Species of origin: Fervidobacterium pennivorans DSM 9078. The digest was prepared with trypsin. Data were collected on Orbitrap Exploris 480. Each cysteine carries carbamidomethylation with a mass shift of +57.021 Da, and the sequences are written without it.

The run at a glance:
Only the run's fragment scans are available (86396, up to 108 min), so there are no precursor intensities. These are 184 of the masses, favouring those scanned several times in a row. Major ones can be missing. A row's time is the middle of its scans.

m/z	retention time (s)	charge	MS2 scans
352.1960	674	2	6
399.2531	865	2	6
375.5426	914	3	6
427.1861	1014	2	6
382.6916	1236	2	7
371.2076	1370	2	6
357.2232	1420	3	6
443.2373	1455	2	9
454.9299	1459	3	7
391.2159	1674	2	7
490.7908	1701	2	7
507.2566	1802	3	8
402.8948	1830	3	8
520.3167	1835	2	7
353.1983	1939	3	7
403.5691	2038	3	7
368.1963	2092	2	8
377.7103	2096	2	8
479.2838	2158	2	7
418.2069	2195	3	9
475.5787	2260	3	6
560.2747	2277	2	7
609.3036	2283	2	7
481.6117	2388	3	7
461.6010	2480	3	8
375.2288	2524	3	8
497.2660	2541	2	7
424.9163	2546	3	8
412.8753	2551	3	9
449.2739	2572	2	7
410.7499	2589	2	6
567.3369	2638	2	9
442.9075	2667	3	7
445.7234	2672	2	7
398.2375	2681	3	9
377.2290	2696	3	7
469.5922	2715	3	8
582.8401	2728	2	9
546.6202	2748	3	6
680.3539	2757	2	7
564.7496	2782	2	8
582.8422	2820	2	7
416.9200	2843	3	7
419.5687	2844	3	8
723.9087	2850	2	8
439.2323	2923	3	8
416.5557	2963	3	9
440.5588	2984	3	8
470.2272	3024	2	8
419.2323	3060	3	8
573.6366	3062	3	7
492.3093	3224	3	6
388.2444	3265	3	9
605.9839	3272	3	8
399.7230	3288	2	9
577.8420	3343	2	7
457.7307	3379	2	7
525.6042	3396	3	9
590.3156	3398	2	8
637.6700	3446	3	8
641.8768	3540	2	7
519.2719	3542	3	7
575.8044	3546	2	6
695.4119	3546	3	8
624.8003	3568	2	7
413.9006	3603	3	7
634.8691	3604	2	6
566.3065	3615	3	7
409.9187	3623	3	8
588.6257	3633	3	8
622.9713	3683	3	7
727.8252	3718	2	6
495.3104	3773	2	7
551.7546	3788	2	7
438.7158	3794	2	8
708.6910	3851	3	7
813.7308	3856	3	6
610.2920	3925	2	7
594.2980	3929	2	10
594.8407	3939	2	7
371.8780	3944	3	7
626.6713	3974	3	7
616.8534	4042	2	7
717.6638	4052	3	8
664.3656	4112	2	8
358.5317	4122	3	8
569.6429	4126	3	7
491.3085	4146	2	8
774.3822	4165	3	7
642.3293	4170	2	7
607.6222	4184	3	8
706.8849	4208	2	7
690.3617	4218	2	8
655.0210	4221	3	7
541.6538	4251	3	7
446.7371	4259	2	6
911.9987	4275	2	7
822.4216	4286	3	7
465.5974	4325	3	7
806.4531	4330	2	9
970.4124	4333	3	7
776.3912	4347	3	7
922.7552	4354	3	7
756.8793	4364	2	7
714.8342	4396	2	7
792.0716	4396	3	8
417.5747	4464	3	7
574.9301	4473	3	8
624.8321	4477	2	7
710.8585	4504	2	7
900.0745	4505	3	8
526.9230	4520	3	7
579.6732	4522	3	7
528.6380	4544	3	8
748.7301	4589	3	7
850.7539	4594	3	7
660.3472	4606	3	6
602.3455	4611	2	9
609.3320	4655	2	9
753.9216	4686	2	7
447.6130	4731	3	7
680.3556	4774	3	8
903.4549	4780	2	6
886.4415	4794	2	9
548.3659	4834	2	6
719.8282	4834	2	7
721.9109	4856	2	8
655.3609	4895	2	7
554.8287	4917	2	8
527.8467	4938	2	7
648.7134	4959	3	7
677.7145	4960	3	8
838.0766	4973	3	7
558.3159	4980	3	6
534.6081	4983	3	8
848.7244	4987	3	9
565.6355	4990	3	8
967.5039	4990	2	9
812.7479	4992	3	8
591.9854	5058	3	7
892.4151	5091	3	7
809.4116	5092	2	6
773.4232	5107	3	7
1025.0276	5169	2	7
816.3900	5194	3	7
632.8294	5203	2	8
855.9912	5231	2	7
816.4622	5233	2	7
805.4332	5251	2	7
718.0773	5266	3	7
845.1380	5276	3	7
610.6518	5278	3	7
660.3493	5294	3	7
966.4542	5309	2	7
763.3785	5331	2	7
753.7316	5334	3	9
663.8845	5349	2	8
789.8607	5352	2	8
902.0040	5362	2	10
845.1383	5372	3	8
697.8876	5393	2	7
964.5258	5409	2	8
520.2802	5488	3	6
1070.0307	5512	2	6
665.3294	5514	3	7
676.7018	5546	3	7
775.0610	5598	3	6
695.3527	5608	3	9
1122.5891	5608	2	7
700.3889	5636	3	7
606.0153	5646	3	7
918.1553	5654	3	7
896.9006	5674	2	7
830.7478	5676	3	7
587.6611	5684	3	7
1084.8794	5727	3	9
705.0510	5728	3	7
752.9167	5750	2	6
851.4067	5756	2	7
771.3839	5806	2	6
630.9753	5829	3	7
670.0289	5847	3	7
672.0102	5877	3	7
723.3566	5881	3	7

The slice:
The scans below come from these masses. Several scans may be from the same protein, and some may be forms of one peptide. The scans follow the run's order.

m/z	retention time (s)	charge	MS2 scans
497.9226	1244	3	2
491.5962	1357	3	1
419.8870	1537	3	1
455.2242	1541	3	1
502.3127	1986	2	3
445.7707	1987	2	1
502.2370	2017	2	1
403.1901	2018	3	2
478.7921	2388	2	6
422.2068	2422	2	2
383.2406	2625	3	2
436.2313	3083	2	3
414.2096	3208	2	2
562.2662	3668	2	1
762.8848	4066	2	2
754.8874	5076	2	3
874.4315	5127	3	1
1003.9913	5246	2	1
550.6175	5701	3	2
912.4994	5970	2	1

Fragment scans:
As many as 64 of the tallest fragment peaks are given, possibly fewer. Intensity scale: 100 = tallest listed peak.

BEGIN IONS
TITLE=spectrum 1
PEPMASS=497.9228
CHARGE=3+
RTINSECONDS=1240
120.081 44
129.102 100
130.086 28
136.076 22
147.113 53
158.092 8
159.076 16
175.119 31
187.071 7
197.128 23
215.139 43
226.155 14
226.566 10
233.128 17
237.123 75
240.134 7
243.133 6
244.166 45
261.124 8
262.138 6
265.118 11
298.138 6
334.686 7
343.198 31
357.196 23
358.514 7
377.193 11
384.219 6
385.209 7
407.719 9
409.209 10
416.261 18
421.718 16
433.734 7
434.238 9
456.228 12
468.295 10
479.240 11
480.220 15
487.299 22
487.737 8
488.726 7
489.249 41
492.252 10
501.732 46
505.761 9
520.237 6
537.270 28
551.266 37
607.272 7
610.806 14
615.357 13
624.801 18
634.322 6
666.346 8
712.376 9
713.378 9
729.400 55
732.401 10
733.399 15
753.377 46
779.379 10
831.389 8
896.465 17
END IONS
Proposed peptide: KRGFSHECVFPK (confidence 99%)
What each peak is: 129.102 [y(1)-H2O], 147.113 [y(1)], 501.732 [b(8)++], 244.166 [y(2)], 120.081 [immonium F], 551.266 [b(9)++], 130.086 [y(1)-NH3], 357.196 [b(6)++], 624.801 [b(10)++], 421.718 [b(7)++], 226.155 [y(2)-H2O], 779.379 [y(6)], 492.252 [p-NH3+++], 713.378 [b(6)]
Likely also present: TYNQAGIAR, charge 2, m/z 497.26; its peaks: 175.119 [y(1)], 265.118 [b(2)], 416.261 [y(4)], 487.299 [y(5)], 615.357 [y(6)], 729.400 [y(7)]

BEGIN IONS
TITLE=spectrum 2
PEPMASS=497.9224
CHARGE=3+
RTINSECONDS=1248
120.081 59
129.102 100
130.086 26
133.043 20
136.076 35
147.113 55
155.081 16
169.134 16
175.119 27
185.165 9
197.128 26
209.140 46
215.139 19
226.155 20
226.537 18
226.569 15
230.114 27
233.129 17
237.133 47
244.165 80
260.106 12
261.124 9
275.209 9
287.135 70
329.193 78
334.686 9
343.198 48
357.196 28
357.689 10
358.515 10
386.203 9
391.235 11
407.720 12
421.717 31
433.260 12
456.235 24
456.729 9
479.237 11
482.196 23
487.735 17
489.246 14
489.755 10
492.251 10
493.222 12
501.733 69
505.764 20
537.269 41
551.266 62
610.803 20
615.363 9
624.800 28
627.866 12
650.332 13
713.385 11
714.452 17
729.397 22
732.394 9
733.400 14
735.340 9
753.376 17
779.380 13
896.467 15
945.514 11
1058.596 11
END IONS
Same precursor as scan 1 and at about the same time. Shared peaks include scan 1's b(6)++, b(7)++, b(8)++, b(9)++, b(10)++, y(1), y(2) and y(6).
Proposed peptide: KRGFSHECVFPK (confidence 99%)
What each peak is: 129.102 [y(1)-H2O], 244.165 [y(2)], 501.733 [b(8)++], 551.266 [b(9)++], 120.081 [immonium F], 147.113 [y(1)], 421.717 [b(7)++], 357.196 [b(6)++], 624.800 [b(10)++], 130.086 [y(1)-NH3], 226.155 [y(2)-H2O], 133.043 [immonium C(cam)], 779.380 [y(6)], 650.332 [y(5)], 493.222 [b(8)-NH3++], 391.235 [y(3)], 713.385 [b(6)], 492.251 [p-NH3+++]

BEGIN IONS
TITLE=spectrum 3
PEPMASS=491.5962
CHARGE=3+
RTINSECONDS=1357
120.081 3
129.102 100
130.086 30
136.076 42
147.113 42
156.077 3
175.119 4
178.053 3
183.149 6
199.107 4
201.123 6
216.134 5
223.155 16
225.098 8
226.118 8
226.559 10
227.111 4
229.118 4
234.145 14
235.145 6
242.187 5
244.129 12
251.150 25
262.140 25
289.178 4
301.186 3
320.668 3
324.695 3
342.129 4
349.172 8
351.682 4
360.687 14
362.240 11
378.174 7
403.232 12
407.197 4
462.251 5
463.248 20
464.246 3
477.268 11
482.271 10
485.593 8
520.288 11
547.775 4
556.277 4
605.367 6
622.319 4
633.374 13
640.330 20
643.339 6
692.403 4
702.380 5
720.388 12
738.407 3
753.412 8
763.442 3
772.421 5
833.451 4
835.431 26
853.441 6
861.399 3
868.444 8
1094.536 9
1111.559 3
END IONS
Proposed peptide: HLKPEDLYDKSK (confidence 99%)
What each peak is: 129.102 [y(1)-H2O], 136.076 [immonium Y], 147.113 [y(1)], 130.086 [y(1)-NH3], 251.150 [b(2)], 640.330 [y(5)], 223.155 [a(2)], 234.145 [y(2)], 360.687 [b(6)++], 244.129 [internal-DK], 362.240 [y(3)], 477.268 [y(4)], 1094.536 [y(9)], 868.444 [y(7)], 753.412 [y(6)], 485.593 [p-H2O+++], 201.123 [internal-DL-CO], 216.134 [y(2)-H2O], 242.187 [internal-LK], 547.775 [y(9)++], 229.118 [internal-DL], 342.129 [internal-PED], 351.682 [b(6)-H2O++], 556.277 [b(9)++], 622.319 [y(5)-H2O], 833.451 [b(7)], 320.668 [y(5)++]
Likely also present: SRYILSDK, charge 2, m/z 491.27; its peaks: 262.140 [y(2)], 349.172 [y(3)], 520.288 [b(4)], 633.374 [b(5)], 738.407 [y(6)], 835.431 [b(7)]

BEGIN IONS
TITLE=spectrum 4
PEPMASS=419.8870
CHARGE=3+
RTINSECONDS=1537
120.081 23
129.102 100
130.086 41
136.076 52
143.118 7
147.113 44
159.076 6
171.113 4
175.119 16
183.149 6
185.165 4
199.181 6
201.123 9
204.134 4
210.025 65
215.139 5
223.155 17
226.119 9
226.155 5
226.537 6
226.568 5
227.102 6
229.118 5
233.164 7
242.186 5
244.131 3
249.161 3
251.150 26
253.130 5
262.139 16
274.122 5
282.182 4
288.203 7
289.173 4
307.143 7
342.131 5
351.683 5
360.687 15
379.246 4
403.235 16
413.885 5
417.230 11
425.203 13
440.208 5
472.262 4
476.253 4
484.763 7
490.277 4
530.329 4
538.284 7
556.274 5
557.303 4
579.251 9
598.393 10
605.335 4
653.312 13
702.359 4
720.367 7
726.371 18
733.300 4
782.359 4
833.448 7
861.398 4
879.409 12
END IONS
Against scan 3, the neutral mass is about 215.13 Da lighter. Shared peaks include that scan's b(2), b(6)++, b(7), b(9)++ and y(1). Moved by the same mass: that scan's y(4) to 262.139 (y(2) here), y(5) to 425.203 (y(3) here), y(6) to 538.284 (y(4) here), y(7) to 653.312 (y(5) here), y(9) to 879.409 (y(7) here).
Proposed peptide: HLKPEDLYDK (confidence 99%)
What each peak is: 129.102 [y(1)-H2O], 136.076 [immonium Y], 147.113 [y(1)], 130.086 [y(1)-NH3], 251.150 [b(2)], 223.155 [a(2)], 262.139 [y(2)], 360.687 [b(6)++], 653.312 [y(5)], 425.203 [y(3)], 879.409 [y(7)], 417.230 [b(7)++], 201.123 [internal-DL-CO], 720.367 [b(6)], 538.284 [y(4)], 833.448 [b(7)], 227.102 [internal-PE], 556.274 [b(9)++], 440.208 [y(7)++], 242.186 [internal-LK], 413.885 [p-H2O+++], 342.131 [internal-PED], 229.118 [internal-DL], 226.155 [internal-KP], 351.683 [b(6)-H2O++], 379.246 [b(3)], 782.359 [y(6)], 605.335 [b(5)], 861.398 [y(7)-H2O], 702.359 [b(6)-H2O], 733.300 [internal-PEDLYD], 244.131 [y(2)-H2O]

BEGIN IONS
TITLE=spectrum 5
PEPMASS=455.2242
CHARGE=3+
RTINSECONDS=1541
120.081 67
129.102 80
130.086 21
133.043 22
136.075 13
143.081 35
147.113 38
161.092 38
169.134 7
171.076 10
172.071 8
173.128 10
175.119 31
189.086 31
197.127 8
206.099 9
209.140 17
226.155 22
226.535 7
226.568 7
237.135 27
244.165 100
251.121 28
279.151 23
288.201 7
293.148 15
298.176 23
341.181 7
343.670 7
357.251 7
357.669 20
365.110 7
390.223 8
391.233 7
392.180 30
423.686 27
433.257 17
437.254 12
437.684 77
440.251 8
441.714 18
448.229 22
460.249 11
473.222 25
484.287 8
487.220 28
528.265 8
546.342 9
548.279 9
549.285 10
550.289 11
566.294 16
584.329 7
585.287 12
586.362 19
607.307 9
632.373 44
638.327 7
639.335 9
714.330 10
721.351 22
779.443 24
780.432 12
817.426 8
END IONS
Relative to scan 2, the neutral mass is about 128.09 Da lighter. The peaks in common include scan 2's y(1), y(2) and y(3). Moved by the same mass, divided by the ion's charge: scan 2's b(6) to 585.287 (b(5) here), b(6)++ to 293.148 (b(5)++ here), b(7)++ to 357.669 (b(6)++ here), b(8)++ to 437.684 (b(7)++ here), b(9)++ to 487.220 (b(8)++ here).
Proposed peptide: RGFSHECVFPK (confidence 99%)
What each peak is: 244.165 [y(2)], 129.102 [y(1)-H2O], 437.684 [b(7)++], 120.081 [immonium F], 147.113 [y(1)], 487.220 [b(8)++], 133.043 [immonium C(cam)], 226.155 [y(2)-H2O], 448.229 [b(4)], 130.086 [y(1)-NH3], 357.669 [b(6)++], 293.148 [b(5)++], 585.287 [b(5)], 714.330 [b(6)], 391.233 [y(3)]

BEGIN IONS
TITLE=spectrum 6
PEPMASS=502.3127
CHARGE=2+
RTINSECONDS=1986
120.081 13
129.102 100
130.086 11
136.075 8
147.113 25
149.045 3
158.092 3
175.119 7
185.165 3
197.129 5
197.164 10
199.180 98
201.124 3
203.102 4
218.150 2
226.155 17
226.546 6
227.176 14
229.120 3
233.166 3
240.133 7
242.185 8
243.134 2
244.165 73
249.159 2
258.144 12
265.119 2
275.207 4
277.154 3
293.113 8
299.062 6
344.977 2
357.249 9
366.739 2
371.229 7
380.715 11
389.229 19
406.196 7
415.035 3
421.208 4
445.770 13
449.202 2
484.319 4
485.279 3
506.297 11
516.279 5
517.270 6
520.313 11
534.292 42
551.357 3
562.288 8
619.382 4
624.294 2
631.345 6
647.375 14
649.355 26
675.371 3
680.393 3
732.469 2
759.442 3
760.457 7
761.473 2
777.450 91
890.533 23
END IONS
Proposed peptide: IIKEYLPK (confidence 99%)
What each peak is: 129.102 [y(1)-H2O], 199.180 [a(2)], 777.450 [y(6)], 244.165 [y(2)], 534.292 [internal-IKEY], 649.355 [y(5)], 147.113 [y(1)], 890.533 [y(7)], 389.229 [y(6)++], 226.155 [y(2)-H2O], 227.176 [b(2)], 647.375 [b(5)], 445.770 [y(7)++], 258.144 [internal-KE], 380.715 [y(6)-NH3++], 520.313 [y(4)], 130.086 [y(1)-NH3], 357.249 [y(3)], 136.075 [immonium Y], 293.113 [internal-EY], 242.185 [internal-IK], 760.457 [b(6)], 406.196 [internal-EYL], 371.229 [internal-IKE], 240.133 [internal-KE-H2O], 631.345 [y(5)-H2O], 619.382 [a(5)], 421.208 [internal-KEY], 277.154 [internal-YL], 759.442 [y(6)-H2O], 732.469 [a(6)], 249.159 [internal-YL-CO], 265.119 [internal-EY-CO]

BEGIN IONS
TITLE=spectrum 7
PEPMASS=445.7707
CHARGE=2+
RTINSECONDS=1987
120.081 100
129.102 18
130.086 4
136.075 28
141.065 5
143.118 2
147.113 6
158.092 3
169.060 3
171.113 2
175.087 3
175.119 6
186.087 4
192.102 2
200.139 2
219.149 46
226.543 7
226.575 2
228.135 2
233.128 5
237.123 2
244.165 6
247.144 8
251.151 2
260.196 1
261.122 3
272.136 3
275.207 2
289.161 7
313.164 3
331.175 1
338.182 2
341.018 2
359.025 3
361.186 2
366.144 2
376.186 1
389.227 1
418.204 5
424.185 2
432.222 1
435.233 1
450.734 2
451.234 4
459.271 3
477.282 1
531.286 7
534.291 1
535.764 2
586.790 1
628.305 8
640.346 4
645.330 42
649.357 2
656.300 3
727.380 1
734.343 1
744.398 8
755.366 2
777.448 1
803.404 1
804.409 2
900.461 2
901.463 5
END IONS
Compared with scan 6, this peptide measures about 113.08 Da lighter. Shared peaks include scan 6's y(1), y(2), y(5), y(6) and y(6)++. Moved by the same mass: scan 6's b(5) to 534.291 (b(4) here).
Proposed peptide: IKEYLPK (confidence 60%) or LKLYEPK (confidence 5%)
Another sequence also explains some of the peaks.
What each peak is (first sequence): 136.075 [immonium Y], 129.102 [y(1)-H2O], 147.113 [y(1)], 244.165 [y(2)], 130.086 [y(1)-NH3], 649.357 [y(5)], 534.291 [b(4)], 777.448 [y(6)], 389.227 [y(6)++]

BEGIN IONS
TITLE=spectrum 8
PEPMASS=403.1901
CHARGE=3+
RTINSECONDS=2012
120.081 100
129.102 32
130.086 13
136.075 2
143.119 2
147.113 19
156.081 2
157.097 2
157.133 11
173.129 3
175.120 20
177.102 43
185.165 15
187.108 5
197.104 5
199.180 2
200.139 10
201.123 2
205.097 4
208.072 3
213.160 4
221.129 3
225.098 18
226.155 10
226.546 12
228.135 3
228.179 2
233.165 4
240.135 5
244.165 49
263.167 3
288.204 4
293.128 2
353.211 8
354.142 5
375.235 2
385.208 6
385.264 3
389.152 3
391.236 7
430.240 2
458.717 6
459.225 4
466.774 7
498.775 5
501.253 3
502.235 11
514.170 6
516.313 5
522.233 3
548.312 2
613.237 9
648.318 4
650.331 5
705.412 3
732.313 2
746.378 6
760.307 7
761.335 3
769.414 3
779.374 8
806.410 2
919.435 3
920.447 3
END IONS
Relative to scan 5, the neutral mass is about 156.10 Da lighter. The peaks in common include scan 5's y(1), y(2) and y(3).
Proposed peptide: GFSHECVFPK (confidence 99%)
What each peak is: 120.081 [immonium F], 244.165 [y(2)], 177.102 [a(2)], 129.102 [y(1)-H2O], 147.113 [y(1)], 225.098 [internal-SH], 130.086 [y(1)-NH3], 502.235 [y(8)++], 226.155 [y(2)-H2O], 779.374 [y(6)], 391.236 [y(3)], 458.717 [y(7)++], 514.170 [internal-SHEC], 354.142 [internal-SHE], 650.331 [y(5)], 197.104 [internal-SH-CO], 205.097 [b(2)]

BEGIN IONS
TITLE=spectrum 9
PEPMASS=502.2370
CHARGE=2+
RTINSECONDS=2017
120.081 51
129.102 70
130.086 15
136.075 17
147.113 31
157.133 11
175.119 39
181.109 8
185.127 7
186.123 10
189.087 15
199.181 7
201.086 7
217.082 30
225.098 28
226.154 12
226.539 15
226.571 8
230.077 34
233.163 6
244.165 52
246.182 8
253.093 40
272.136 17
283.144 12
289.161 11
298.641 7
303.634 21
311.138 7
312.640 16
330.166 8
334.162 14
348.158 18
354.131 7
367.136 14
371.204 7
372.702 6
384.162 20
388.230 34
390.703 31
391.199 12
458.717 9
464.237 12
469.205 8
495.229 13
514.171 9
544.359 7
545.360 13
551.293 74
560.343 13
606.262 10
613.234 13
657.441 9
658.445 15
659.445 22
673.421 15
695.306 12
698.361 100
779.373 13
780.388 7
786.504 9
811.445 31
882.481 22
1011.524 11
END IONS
Relative to scan 8, the neutral mass is about 204.09 Da lighter. Shared peaks include that scan's y(1), y(2), y(6) and y(7)++.
Proposed peptide: SHECVFPK (confidence 99%)
What each peak is: 129.102 [y(1)-H2O], 244.165 [y(2)], 120.081 [immonium F], 147.113 [y(1)], 225.098 [b(2)], 130.086 [y(1)-NH3], 613.234 [b(5)], 779.373 [y(6)], 226.154 [y(2)-H2O], 458.717 [y(7)++], 514.171 [b(4)]

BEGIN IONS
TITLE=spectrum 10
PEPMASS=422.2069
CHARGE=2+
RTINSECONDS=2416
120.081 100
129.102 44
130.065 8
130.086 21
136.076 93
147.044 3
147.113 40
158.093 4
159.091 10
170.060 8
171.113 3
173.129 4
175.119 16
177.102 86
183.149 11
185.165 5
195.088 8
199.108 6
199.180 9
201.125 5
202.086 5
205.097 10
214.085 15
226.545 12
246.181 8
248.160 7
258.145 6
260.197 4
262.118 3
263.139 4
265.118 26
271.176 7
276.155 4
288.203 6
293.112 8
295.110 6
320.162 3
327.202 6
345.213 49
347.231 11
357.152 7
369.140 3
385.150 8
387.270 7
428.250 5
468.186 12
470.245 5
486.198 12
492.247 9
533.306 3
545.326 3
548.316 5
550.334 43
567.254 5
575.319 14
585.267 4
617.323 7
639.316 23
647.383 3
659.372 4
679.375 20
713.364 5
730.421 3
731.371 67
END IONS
Proposed peptide: GFFM(ox)PTK (confidence 99%)
What each peak is: 120.081 [immonium F], 177.102 [a(2)], 345.213 [y(3)], 129.102 [y(1)-H2O], 147.113 [y(1)], 639.316 [y(5)], 130.086 [y(1)-NH3], 575.319 [y(5)-CH4SO], 205.097 [b(2)], 492.247 [y(4)], 248.160 [y(2)], 327.202 [y(3)-H2O], 428.250 [y(4)-CH4SO], 320.162 [y(5)++]

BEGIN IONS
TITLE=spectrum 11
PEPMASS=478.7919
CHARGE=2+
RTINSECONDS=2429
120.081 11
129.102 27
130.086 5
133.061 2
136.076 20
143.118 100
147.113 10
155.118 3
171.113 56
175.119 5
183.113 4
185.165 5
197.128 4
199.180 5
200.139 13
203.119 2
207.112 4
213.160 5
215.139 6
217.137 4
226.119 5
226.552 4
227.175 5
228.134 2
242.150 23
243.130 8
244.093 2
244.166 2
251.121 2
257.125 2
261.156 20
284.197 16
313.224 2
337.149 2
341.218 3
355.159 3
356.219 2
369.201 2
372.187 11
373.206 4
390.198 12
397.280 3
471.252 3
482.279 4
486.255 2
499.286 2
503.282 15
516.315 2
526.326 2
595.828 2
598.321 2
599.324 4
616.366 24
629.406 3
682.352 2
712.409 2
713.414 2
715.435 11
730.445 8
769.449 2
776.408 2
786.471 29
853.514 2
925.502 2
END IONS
Proposed peptide: AVAVLIENK (confidence 99%)
What each peak is: 143.118 [a(2)], 171.113 [b(2)], 786.471 [y(7)], 129.102 [y(1)-H2O], 616.366 [y(5)], 242.150 [b(3)], 261.156 [y(2)], 284.197 [internal-AVL], 503.282 [y(4)], 390.198 [y(3)], 372.187 [y(3)-H2O], 715.435 [y(6)], 147.113 [y(1)], 199.180 [internal-LI-CO], 130.086 [y(1)-NH3], 185.165 [internal-VL-CO], 227.175 [internal-LI], 213.160 [internal-VL], 397.280 [internal-AVLI], 341.218 [b(4)], 313.224 [a(4)], 356.219 [internal-LIE], 769.449 [y(7)-NH3], 244.093 [internal-EN], 486.255 [y(4)-NH3]

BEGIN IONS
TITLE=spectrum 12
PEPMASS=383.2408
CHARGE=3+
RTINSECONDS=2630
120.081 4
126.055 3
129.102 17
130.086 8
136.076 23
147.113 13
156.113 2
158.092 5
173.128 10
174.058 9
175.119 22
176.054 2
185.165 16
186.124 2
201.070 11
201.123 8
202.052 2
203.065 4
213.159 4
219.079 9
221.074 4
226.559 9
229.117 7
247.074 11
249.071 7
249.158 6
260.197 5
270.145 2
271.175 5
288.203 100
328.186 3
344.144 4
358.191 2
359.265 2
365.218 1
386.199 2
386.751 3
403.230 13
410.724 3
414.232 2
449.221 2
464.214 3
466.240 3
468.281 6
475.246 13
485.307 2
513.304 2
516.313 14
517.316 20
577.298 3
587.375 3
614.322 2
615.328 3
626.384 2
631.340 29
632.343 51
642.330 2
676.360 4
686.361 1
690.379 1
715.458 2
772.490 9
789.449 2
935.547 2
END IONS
Proposed peptide: VLYGKDIVLK (confidence 99%)
What each peak is: 136.076 [immonium Y], 129.102 [y(1)-H2O], 185.165 [a(2)], 516.313 [y(9)-NH3++], 147.113 [y(1)], 772.490 [y(7)], 130.086 [y(1)-NH3], 468.281 [y(8)++], 260.197 [y(2)], 676.360 [b(6)], 213.159 [b(2)], 587.375 [y(5)], 464.214 [internal-YGKD], 328.186 [internal-DIV], 386.751 [y(7)++], 789.449 [b(7)], 935.547 [y(8)], 359.265 [y(3)], 414.232 [internal-GKDI]

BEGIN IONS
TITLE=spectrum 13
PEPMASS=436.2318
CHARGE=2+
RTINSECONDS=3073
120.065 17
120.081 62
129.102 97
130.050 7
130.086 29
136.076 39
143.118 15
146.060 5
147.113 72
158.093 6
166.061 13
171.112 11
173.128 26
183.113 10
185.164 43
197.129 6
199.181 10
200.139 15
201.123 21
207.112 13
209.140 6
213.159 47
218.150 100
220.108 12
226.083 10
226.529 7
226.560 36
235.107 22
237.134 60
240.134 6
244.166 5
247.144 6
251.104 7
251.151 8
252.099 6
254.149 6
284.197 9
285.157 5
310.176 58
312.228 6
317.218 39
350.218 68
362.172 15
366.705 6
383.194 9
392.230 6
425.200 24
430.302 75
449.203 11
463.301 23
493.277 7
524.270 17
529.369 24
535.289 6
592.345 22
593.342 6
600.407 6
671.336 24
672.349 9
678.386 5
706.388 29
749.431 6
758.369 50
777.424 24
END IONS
Proposed peptide: ISFVDYK (confidence 99%)
What each peak is: 129.102 [y(1)-H2O], 147.113 [y(1)], 120.081 [immonium F], 310.176 [y(2)], 758.369 [y(6)], 136.076 [immonium Y], 130.086 [y(1)-NH3], 173.128 [a(2)], 425.200 [y(3)], 671.336 [y(5)], 201.123 [b(2)], 524.270 [y(4)], 362.172 [internal-FVD], 449.203 [internal-SFVD], 183.113 [b(2)-H2O]
Likely also present: VHLIENAVLVAK, charge 3, m/z 435.93; its peaks: 218.150 [y(2)], 237.134 [b(2)], 317.218 [y(3)], 350.218 [b(3)], 430.302 [y(4)], 463.301 [b(4)], 529.369 [y(5)], 592.345 [b(5)], 600.407 [y(6)], 706.388 [b(6)], 777.424 [b(7)]

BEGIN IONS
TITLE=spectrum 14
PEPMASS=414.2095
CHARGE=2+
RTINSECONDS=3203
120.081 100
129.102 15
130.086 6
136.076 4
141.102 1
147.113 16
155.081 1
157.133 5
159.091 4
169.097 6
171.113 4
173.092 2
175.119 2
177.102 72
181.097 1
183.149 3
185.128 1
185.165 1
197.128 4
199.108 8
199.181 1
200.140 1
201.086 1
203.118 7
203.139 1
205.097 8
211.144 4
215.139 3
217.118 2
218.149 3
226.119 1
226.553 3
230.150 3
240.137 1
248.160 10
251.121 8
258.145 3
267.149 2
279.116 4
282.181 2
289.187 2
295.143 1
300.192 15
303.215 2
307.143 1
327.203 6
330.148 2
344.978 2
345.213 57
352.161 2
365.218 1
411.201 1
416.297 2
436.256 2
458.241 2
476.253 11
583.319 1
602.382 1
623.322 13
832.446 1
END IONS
Compared with scan 10, the neutral mass is about 15.99 Da lighter. The peaks in common include that scan's b(2), y(1), y(2) and y(3). Shifted by that mass: that scan's y(4) to 476.253, y(5) to 623.322.
Proposed peptide: GFFMPTK (confidence 99%)
What each peak is: 120.081 [immonium F], 177.102 [a(2)], 345.213 [y(3)], 147.113 [y(1)], 129.102 [y(1)-H2O], 623.322 [y(5)], 476.253 [y(4)], 248.160 [y(2)], 205.097 [b(2)], 251.121 [internal-FM-CO], 199.108 [internal-PT], 327.203 [y(3)-H2O], 130.086 [y(1)-NH3], 171.113 [internal-PT-CO], 279.116 [internal-FM], 230.150 [y(2)-H2O], 267.149 [internal-FF-CO], 330.148 [internal-MPT], 458.241 [y(4)-H2O], 295.143 [internal-FF], 181.097 [internal-PT-H2O]

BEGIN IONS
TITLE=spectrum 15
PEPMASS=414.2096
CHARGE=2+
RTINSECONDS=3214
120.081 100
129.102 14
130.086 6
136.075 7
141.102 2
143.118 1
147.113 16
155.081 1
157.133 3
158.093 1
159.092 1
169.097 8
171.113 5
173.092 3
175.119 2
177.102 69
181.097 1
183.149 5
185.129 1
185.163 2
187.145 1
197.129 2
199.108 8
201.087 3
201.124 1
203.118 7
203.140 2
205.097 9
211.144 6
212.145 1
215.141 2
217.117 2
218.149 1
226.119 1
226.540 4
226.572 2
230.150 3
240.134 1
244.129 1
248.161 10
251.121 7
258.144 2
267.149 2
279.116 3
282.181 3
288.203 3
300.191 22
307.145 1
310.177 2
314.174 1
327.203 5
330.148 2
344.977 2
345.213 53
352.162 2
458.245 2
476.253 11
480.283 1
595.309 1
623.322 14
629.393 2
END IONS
Same precursor as scan 14 and at about the same time. Shared peaks include scan 14's b(2), y(1), y(2), y(3), y(4) and y(5).
Proposed peptide: GFFMPTK (confidence 98%)
What each peak is: 120.081 [immonium F], 177.102 [a(2)], 345.213 [y(3)], 147.113 [y(1)], 623.322 [y(5)], 129.102 [y(1)-H2O], 476.253 [y(4)], 248.161 [y(2)], 205.097 [b(2)], 199.108 [internal-PT], 251.121 [internal-FM-CO], 130.086 [y(1)-NH3], 327.203 [y(3)-H2O], 171.113 [internal-PT-CO], 279.116 [internal-FM], 230.150 [y(2)-H2O], 330.148 [internal-MPT], 458.245 [y(4)-H2O], 352.162 [b(3)], 181.097 [internal-PT-H2O]

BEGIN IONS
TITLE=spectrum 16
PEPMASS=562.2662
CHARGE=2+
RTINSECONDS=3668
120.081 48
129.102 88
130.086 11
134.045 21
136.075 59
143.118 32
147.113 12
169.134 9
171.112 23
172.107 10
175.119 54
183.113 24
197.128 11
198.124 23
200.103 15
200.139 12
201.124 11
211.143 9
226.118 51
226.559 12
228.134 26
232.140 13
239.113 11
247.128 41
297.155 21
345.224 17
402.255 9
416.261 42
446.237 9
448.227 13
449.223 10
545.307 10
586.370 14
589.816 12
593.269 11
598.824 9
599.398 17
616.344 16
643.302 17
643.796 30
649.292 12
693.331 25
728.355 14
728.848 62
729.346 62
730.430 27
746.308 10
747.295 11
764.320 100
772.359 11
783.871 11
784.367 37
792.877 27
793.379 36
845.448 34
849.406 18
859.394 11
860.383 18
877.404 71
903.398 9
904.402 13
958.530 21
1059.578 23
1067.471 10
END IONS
Proposed peptide: KNGSFDDILD (confidence 85%)
What each peak is: 764.320 [b(7)], 877.404 [b(8)], 226.118 [b(2)-NH3], 120.081 [immonium F], 247.128 [y(2)], 134.045 [y(1)], 860.383 [b(8)-NH3], 849.406 [a(8)], 649.292 [b(6)], 747.295 [b(7)-NH3], 859.394 [b(8)-H2O], 746.308 [b(7)-H2O]

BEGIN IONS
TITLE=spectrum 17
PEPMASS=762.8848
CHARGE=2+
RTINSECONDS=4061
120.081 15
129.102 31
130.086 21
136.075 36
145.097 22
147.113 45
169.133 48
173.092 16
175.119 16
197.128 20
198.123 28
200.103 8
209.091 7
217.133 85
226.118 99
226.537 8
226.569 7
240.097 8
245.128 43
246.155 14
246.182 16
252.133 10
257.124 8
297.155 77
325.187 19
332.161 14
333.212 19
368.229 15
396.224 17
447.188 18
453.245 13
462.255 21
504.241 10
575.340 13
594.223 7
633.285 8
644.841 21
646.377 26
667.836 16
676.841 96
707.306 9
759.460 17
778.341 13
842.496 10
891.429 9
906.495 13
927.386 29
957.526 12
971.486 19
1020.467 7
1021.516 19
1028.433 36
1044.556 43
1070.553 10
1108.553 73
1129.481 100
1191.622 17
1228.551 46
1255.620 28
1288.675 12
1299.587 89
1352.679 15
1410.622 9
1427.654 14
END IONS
Proposed peptide: ATPFSDM(ox)IAIESVK (confidence 75%) or ATPFSDM(ox)LAIESVK (confidence 25%)
I/L variants: identical fragment masses.
What each peak is (first sequence): 676.841 [y(12)++], 1108.553 [y(10)], 147.113 [y(1)], 1044.556 [y(10)-CH4SO], 129.102 [y(1)-H2O], 1255.620 [y(11)], 646.377 [y(6)], 145.097 [a(2)], 130.086 [y(1)-NH3], 462.255 [y(4)], 644.841 [y(12)-CH4SO++], 333.212 [y(3)], 1021.516 [y(9)], 447.188 [internal-PFSD], 1191.622 [y(11)-CH4SO], 759.460 [y(7)], 246.182 [y(2)], 173.092 [b(2)], 667.836 [y(12)-H2O++], 1352.679 [y(12)], 120.081 [immonium F], 332.161 [internal-PFS], 906.495 [y(8)], 575.340 [y(5)], 1288.675 [y(12)-CH4SO], 957.526 [y(9)-CH4SO], 842.496 [y(8)-CH4SO], 504.241 [b(5)], 252.133 [b(3)-H2O], 707.306 [internal-PFSDM(ox)I], 594.223 [internal-PFSDM(ox)]

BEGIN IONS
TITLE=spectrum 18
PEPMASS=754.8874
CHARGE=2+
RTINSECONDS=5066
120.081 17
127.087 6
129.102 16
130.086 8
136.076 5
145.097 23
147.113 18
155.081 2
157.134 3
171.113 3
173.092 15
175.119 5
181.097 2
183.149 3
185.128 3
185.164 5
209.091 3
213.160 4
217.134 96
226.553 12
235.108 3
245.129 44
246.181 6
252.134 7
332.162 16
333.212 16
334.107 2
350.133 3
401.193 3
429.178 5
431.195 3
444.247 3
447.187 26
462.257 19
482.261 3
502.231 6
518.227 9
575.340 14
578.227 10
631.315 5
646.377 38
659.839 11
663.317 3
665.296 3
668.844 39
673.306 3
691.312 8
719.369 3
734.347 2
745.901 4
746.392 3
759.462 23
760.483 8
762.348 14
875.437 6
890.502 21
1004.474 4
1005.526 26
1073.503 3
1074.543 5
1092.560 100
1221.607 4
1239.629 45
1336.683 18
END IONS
Proposed peptide: ATPFSDMIAIESVK (confidence 75%) or ATPFSDMLAIESVK (confidence 25%)
I/L variants: identical fragment masses.
What each peak is (first sequence): 1092.560 [y(10)], 217.134 [internal-PF-CO], 1239.629 [y(11)], 245.129 [internal-PF], 668.844 [y(12)++], 646.377 [y(6)], 1005.526 [y(9)], 447.187 [internal-PFSD], 759.462 [y(7)], 145.097 [a(2)], 890.502 [y(8)], 462.257 [y(4)], 1336.683 [y(12)], 147.113 [y(1)], 120.081 [immonium F], 333.212 [y(3)], 129.102 [y(1)-H2O], 332.162 [internal-PFS], 173.092 [b(2)], 575.340 [y(5)], 659.839 [y(12)-H2O++], 578.227 [internal-PFSDM], 130.086 [y(1)-NH3], 691.312 [internal-PFSDMI], 252.134 [b(3)-H2O], 246.181 [y(2)], 1074.543 [y(10)-H2O], 235.108 [internal-FS], 185.128 [internal-IA], 431.195 [internal-DMIA], 157.134 [internal-IA-CO], 350.133 [internal-FSD], 444.247 [y(4)-H2O], 719.369 [y(13)++], 155.081 [b(2)-H2O], 334.107 [internal-SDM]

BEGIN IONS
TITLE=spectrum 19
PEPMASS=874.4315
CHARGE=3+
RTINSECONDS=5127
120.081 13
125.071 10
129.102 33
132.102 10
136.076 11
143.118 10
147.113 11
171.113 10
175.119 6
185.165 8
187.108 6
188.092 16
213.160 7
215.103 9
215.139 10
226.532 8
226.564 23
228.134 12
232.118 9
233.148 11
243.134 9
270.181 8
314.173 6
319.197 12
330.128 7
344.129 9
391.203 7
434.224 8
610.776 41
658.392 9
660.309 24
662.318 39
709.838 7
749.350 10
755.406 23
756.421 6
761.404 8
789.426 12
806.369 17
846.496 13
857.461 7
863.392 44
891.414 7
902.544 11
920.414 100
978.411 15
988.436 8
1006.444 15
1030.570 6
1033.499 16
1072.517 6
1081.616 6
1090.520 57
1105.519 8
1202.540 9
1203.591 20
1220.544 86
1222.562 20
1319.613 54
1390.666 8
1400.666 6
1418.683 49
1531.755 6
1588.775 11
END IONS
Proposed peptide: EISERFEDVDVVIGLGGGSPMDTAK (confidence 99%)
What each peak is: 920.414 [y(10)], 1220.544 [b(10)], 1090.520 [y(12)], 1319.613 [b(11)], 1418.683 [b(12)], 863.392 [y(9)], 610.776 [b(10)++], 662.318 [y(6)], 129.102 [y(1)-H2O], 660.309 [b(11)++], 1203.591 [y(13)], 806.369 [y(8)], 1033.499 [y(11)], 1006.444 [b(8)], 120.081 [immonium F], 228.134 [internal-GLG], 319.197 [y(3)], 147.113 [y(1)], 1588.775 [b(14)], 215.139 [a(2)], 749.350 [y(7)], 143.118 [internal-IG-CO], 171.113 [internal-IG], 215.103 [internal-DV], 344.129 [internal-PMD], 1202.540 [b(10)-H2O], 243.134 [b(2)], 434.224 [y(4)], 185.165 [internal-VI-CO], 1105.519 [b(9)], 988.436 [b(8)-H2O], 270.181 [internal-VIG], 709.838 [b(12)++], 213.160 [internal-VI], 330.128 [internal-DVD], 891.414 [b(7)], 187.108 [internal-DV-CO], 1072.517 [y(12)-H2O], 1531.755 [b(13)], 1400.666 [b(12)-H2O], 314.173 [internal-VDV]

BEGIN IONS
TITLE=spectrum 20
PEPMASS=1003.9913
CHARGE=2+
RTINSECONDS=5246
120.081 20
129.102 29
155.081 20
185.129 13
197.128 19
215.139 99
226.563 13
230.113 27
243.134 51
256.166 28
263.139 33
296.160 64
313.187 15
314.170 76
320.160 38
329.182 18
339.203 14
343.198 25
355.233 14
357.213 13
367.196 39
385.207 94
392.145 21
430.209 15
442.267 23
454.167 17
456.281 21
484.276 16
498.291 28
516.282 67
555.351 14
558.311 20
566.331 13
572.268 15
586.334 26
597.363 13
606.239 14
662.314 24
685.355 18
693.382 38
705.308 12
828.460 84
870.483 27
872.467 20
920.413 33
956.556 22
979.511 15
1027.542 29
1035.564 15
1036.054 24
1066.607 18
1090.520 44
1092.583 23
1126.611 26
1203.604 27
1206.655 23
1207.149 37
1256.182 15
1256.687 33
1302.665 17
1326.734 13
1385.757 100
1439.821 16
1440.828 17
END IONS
Relative to scan 19, this peptide measures about 614.30 Da lighter. Recurring here: that scan's y(6), y(10), y(12) and y(13). Shifted by that mass: that scan's b(8) to 392.145 (b(3) here), b(10) to 606.239 (b(5) here), b(11) to 705.308 (b(6) here).
Proposed peptide: FEDVDVVIGLGGGSPMDTAK (confidence 90%)
What each peak is: 1090.520 [y(12)], 920.413 [y(10)], 129.102 [y(1)-H2O], 1203.604 [y(13)], 662.314 [y(6)], 392.145 [b(3)], 120.081 [immonium F], 1302.665 [y(14)], 606.239 [b(5)], 705.308 [b(6)]

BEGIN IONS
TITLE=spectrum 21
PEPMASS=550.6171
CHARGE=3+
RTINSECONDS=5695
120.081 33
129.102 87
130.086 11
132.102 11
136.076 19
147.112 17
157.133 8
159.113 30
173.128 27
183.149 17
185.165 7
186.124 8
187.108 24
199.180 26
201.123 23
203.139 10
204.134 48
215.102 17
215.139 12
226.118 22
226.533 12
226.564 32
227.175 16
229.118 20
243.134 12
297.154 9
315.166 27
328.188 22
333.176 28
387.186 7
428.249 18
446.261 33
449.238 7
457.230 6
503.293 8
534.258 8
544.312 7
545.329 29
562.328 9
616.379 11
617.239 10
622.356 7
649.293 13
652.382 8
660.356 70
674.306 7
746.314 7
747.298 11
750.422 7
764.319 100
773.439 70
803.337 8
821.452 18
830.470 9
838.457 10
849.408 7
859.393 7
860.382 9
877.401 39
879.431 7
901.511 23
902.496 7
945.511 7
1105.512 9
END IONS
Compared with scan 16, this peptide measures about 526.31 Da heavier. Shared peaks include that scan's b(6), b(7) and b(8). Moved by the same mass: scan 16's y(1) to 660.356 (y(6) here), y(2) to 773.439 (y(7) here).
Proposed peptide: KNGSFDDILDVLEGK (confidence 99%)
What each peak is: 764.319 [b(7)], 129.102 [y(1)-H2O], 660.356 [y(6)], 773.439 [y(7)], 204.134 [y(2)], 877.401 [b(8)], 446.261 [y(4)], 120.081 [immonium F], 545.329 [y(5)], 333.176 [y(3)], 315.166 [y(3)-H2O], 199.180 [internal-IL-CO], 187.108 [y(2)-NH3], 201.123 [internal-DI-CO], 226.118 [b(2)-NH3], 328.188 [internal-LDV], 229.118 [internal-DI], 428.249 [y(4)-H2O], 215.102 [internal-DV], 147.112 [y(1)], 227.175 [internal-IL], 649.293 [b(6)], 215.139 [internal-LE-CO], 243.134 [internal-LE], 747.298 [b(7)-NH3], 130.086 [y(1)-NH3], 1105.512 [b(10)], 860.382 [b(8)-NH3], 186.124 [y(2)-H2O], 849.408 [a(8)], 859.393 [b(8)-H2O], 746.314 [b(7)-H2O], 457.230 [internal-DDIL]

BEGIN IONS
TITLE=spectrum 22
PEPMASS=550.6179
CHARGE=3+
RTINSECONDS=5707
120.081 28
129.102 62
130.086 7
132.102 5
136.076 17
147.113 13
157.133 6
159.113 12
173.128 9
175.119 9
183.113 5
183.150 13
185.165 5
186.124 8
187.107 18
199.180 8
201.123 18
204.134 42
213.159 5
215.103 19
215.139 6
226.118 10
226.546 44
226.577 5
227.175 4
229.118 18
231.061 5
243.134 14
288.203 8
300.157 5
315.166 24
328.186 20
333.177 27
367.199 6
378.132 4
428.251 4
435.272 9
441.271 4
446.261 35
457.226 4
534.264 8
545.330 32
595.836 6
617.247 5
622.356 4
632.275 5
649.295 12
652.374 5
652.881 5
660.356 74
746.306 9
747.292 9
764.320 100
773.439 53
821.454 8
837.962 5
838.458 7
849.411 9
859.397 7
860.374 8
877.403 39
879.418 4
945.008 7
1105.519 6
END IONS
The same precursor as scan 21 and at about the same time. Recurring here: scan 21's b(10), y(1), y(2), y(3), y(4), y(5), y(6) and y(7).
Proposed peptide: KNGSFDDILDVLEGK (confidence 99%)
What each peak is: 764.320 [b(7)], 660.356 [y(6)], 129.102 [y(1)-H2O], 773.439 [y(7)], 204.134 [y(2)], 877.403 [b(8)], 446.261 [y(4)], 545.330 [y(5)], 120.081 [immonium F], 333.177 [y(3)], 315.166 [y(3)-H2O], 328.186 [internal-LDV], 215.103 [internal-DV], 229.118 [internal-DI], 201.123 [internal-DI-CO], 187.107 [y(2)-NH3], 243.134 [internal-LE], 147.113 [y(1)], 649.295 [b(6)], 226.118 [b(2)-NH3], 747.292 [b(7)-NH3], 746.306 [b(7)-H2O], 849.411 [a(8)], 860.374 [b(8)-NH3], 199.180 [internal-IL-CO], 186.124 [y(2)-H2O], 534.264 [b(5)], 859.397 [b(8)-H2O], 130.086 [y(1)-NH3], 215.139 [internal-LE-CO], 1105.519 [b(10)], 185.165 [internal-VL-CO], 213.159 [internal-VL], 300.157 [internal-LEG], 231.061 [internal-DD], 428.251 [y(4)-H2O], 441.271 [internal-ILDV], 227.175 [internal-IL], 378.132 [internal-FDD], 457.226 [internal-DDIL]

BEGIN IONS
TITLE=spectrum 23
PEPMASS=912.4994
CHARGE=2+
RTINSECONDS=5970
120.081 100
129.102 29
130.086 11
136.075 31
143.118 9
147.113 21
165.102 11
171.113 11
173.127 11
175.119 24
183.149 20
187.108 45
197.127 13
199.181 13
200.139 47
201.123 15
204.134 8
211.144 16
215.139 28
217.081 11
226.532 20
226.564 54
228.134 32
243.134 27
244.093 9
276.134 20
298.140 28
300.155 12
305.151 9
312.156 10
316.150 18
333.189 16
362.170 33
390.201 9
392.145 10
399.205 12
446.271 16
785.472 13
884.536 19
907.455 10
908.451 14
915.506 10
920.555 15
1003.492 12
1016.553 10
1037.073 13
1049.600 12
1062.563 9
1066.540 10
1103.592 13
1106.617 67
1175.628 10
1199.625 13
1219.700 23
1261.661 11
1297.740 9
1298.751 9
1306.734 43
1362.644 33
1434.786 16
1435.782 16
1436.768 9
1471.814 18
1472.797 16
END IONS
Proposed peptide: ELFQSLGETFLIITGR (confidence 99%)
What each peak is: 120.081 [immonium F], 1106.617 [y(10)], 1306.734 [y(12)], 215.139 [a(2)], 243.134 [b(2)], 175.119 [y(1)], 1219.700 [y(11)], 333.189 [y(3)], 1435.782 [y(13) M+1], 446.271 [y(4)], 1434.786 [y(13)], 920.555 [y(8)], 1049.600 [y(9)], 300.155 [internal-LGE], 390.201 [b(3)]

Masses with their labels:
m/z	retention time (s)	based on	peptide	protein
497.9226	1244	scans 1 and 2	KRGFSHECVFPK	Alcohol dehydrogenase, class IV (H9UCJ0)
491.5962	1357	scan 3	HLKPEDLYDKSK	Alcohol dehydrogenase, class IV (H9UCJ0)
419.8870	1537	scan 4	HLKPEDLYDK	Alcohol dehydrogenase, class IV (H9UCJ0)
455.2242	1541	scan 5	RGFSHECVFPK	Alcohol dehydrogenase, class IV (H9UCJ0)
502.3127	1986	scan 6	IIKEYLPK	Alcohol dehydrogenase, class IV (H9UCJ0)
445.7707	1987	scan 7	IKEYLPK (uncertain)	Alcohol dehydrogenase, class IV (H9UCJ0), if the peptide is right
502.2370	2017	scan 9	SHECVFPK	Alcohol dehydrogenase, class IV (H9UCJ0)
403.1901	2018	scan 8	GFSHECVFPK	Alcohol dehydrogenase, class IV (H9UCJ0)
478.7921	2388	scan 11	AVAVLIENK	Alcohol dehydrogenase, class IV (H9UCJ0)
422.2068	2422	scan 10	GFFM(ox)PTK	Alcohol dehydrogenase, class IV (H9UCJ0)
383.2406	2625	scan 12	VLYGKDIVLK	Alcohol dehydrogenase, class IV (H9UCJ0)
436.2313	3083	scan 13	ISFVDYK	Alcohol dehydrogenase, class IV (H9UCJ0)
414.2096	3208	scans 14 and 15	GFFMPTK	Alcohol dehydrogenase, class IV (H9UCJ0)
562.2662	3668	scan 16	KNGSFDDILD	Alcohol dehydrogenase, class IV (H9UCJ0)
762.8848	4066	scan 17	ATPFSDM(ox)IAIESVK (I or L uncertain)	Alcohol dehydrogenase, class IV (H9UCJ0)
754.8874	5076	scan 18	ATPFSDMIAIESVK (I or L uncertain)	Alcohol dehydrogenase, class IV (H9UCJ0)
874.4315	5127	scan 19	EISERFEDVDVVIGLGGGSPMDTAK	Alcohol dehydrogenase, class IV (H9UCJ0)
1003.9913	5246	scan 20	FEDVDVVIGLGGGSPMDTAK	Alcohol dehydrogenase, class IV (H9UCJ0)
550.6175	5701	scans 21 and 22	KNGSFDDILDVLEGK	Alcohol dehydrogenase, class IV (H9UCJ0)
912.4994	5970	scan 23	ELFQSLGETFLIITGR	Alcohol dehydrogenase, class IV (H9UCJ0)

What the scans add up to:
- Scans 1, 2, 3, 4, 5, 6, 8, 9, 10, 11, 12, 13, 14, 15, 16, 17, 18, 19, 20, 21, 22 and 23: 17 peptides of Alcohol dehydrogenase, class IV (Ferpe_1132, H9UCJ0). These scans cover residues 2-18, 21-36, 40-54, 73-118, 150-168 and 198-219 of its 358 residues. Scan 7 may belong here too.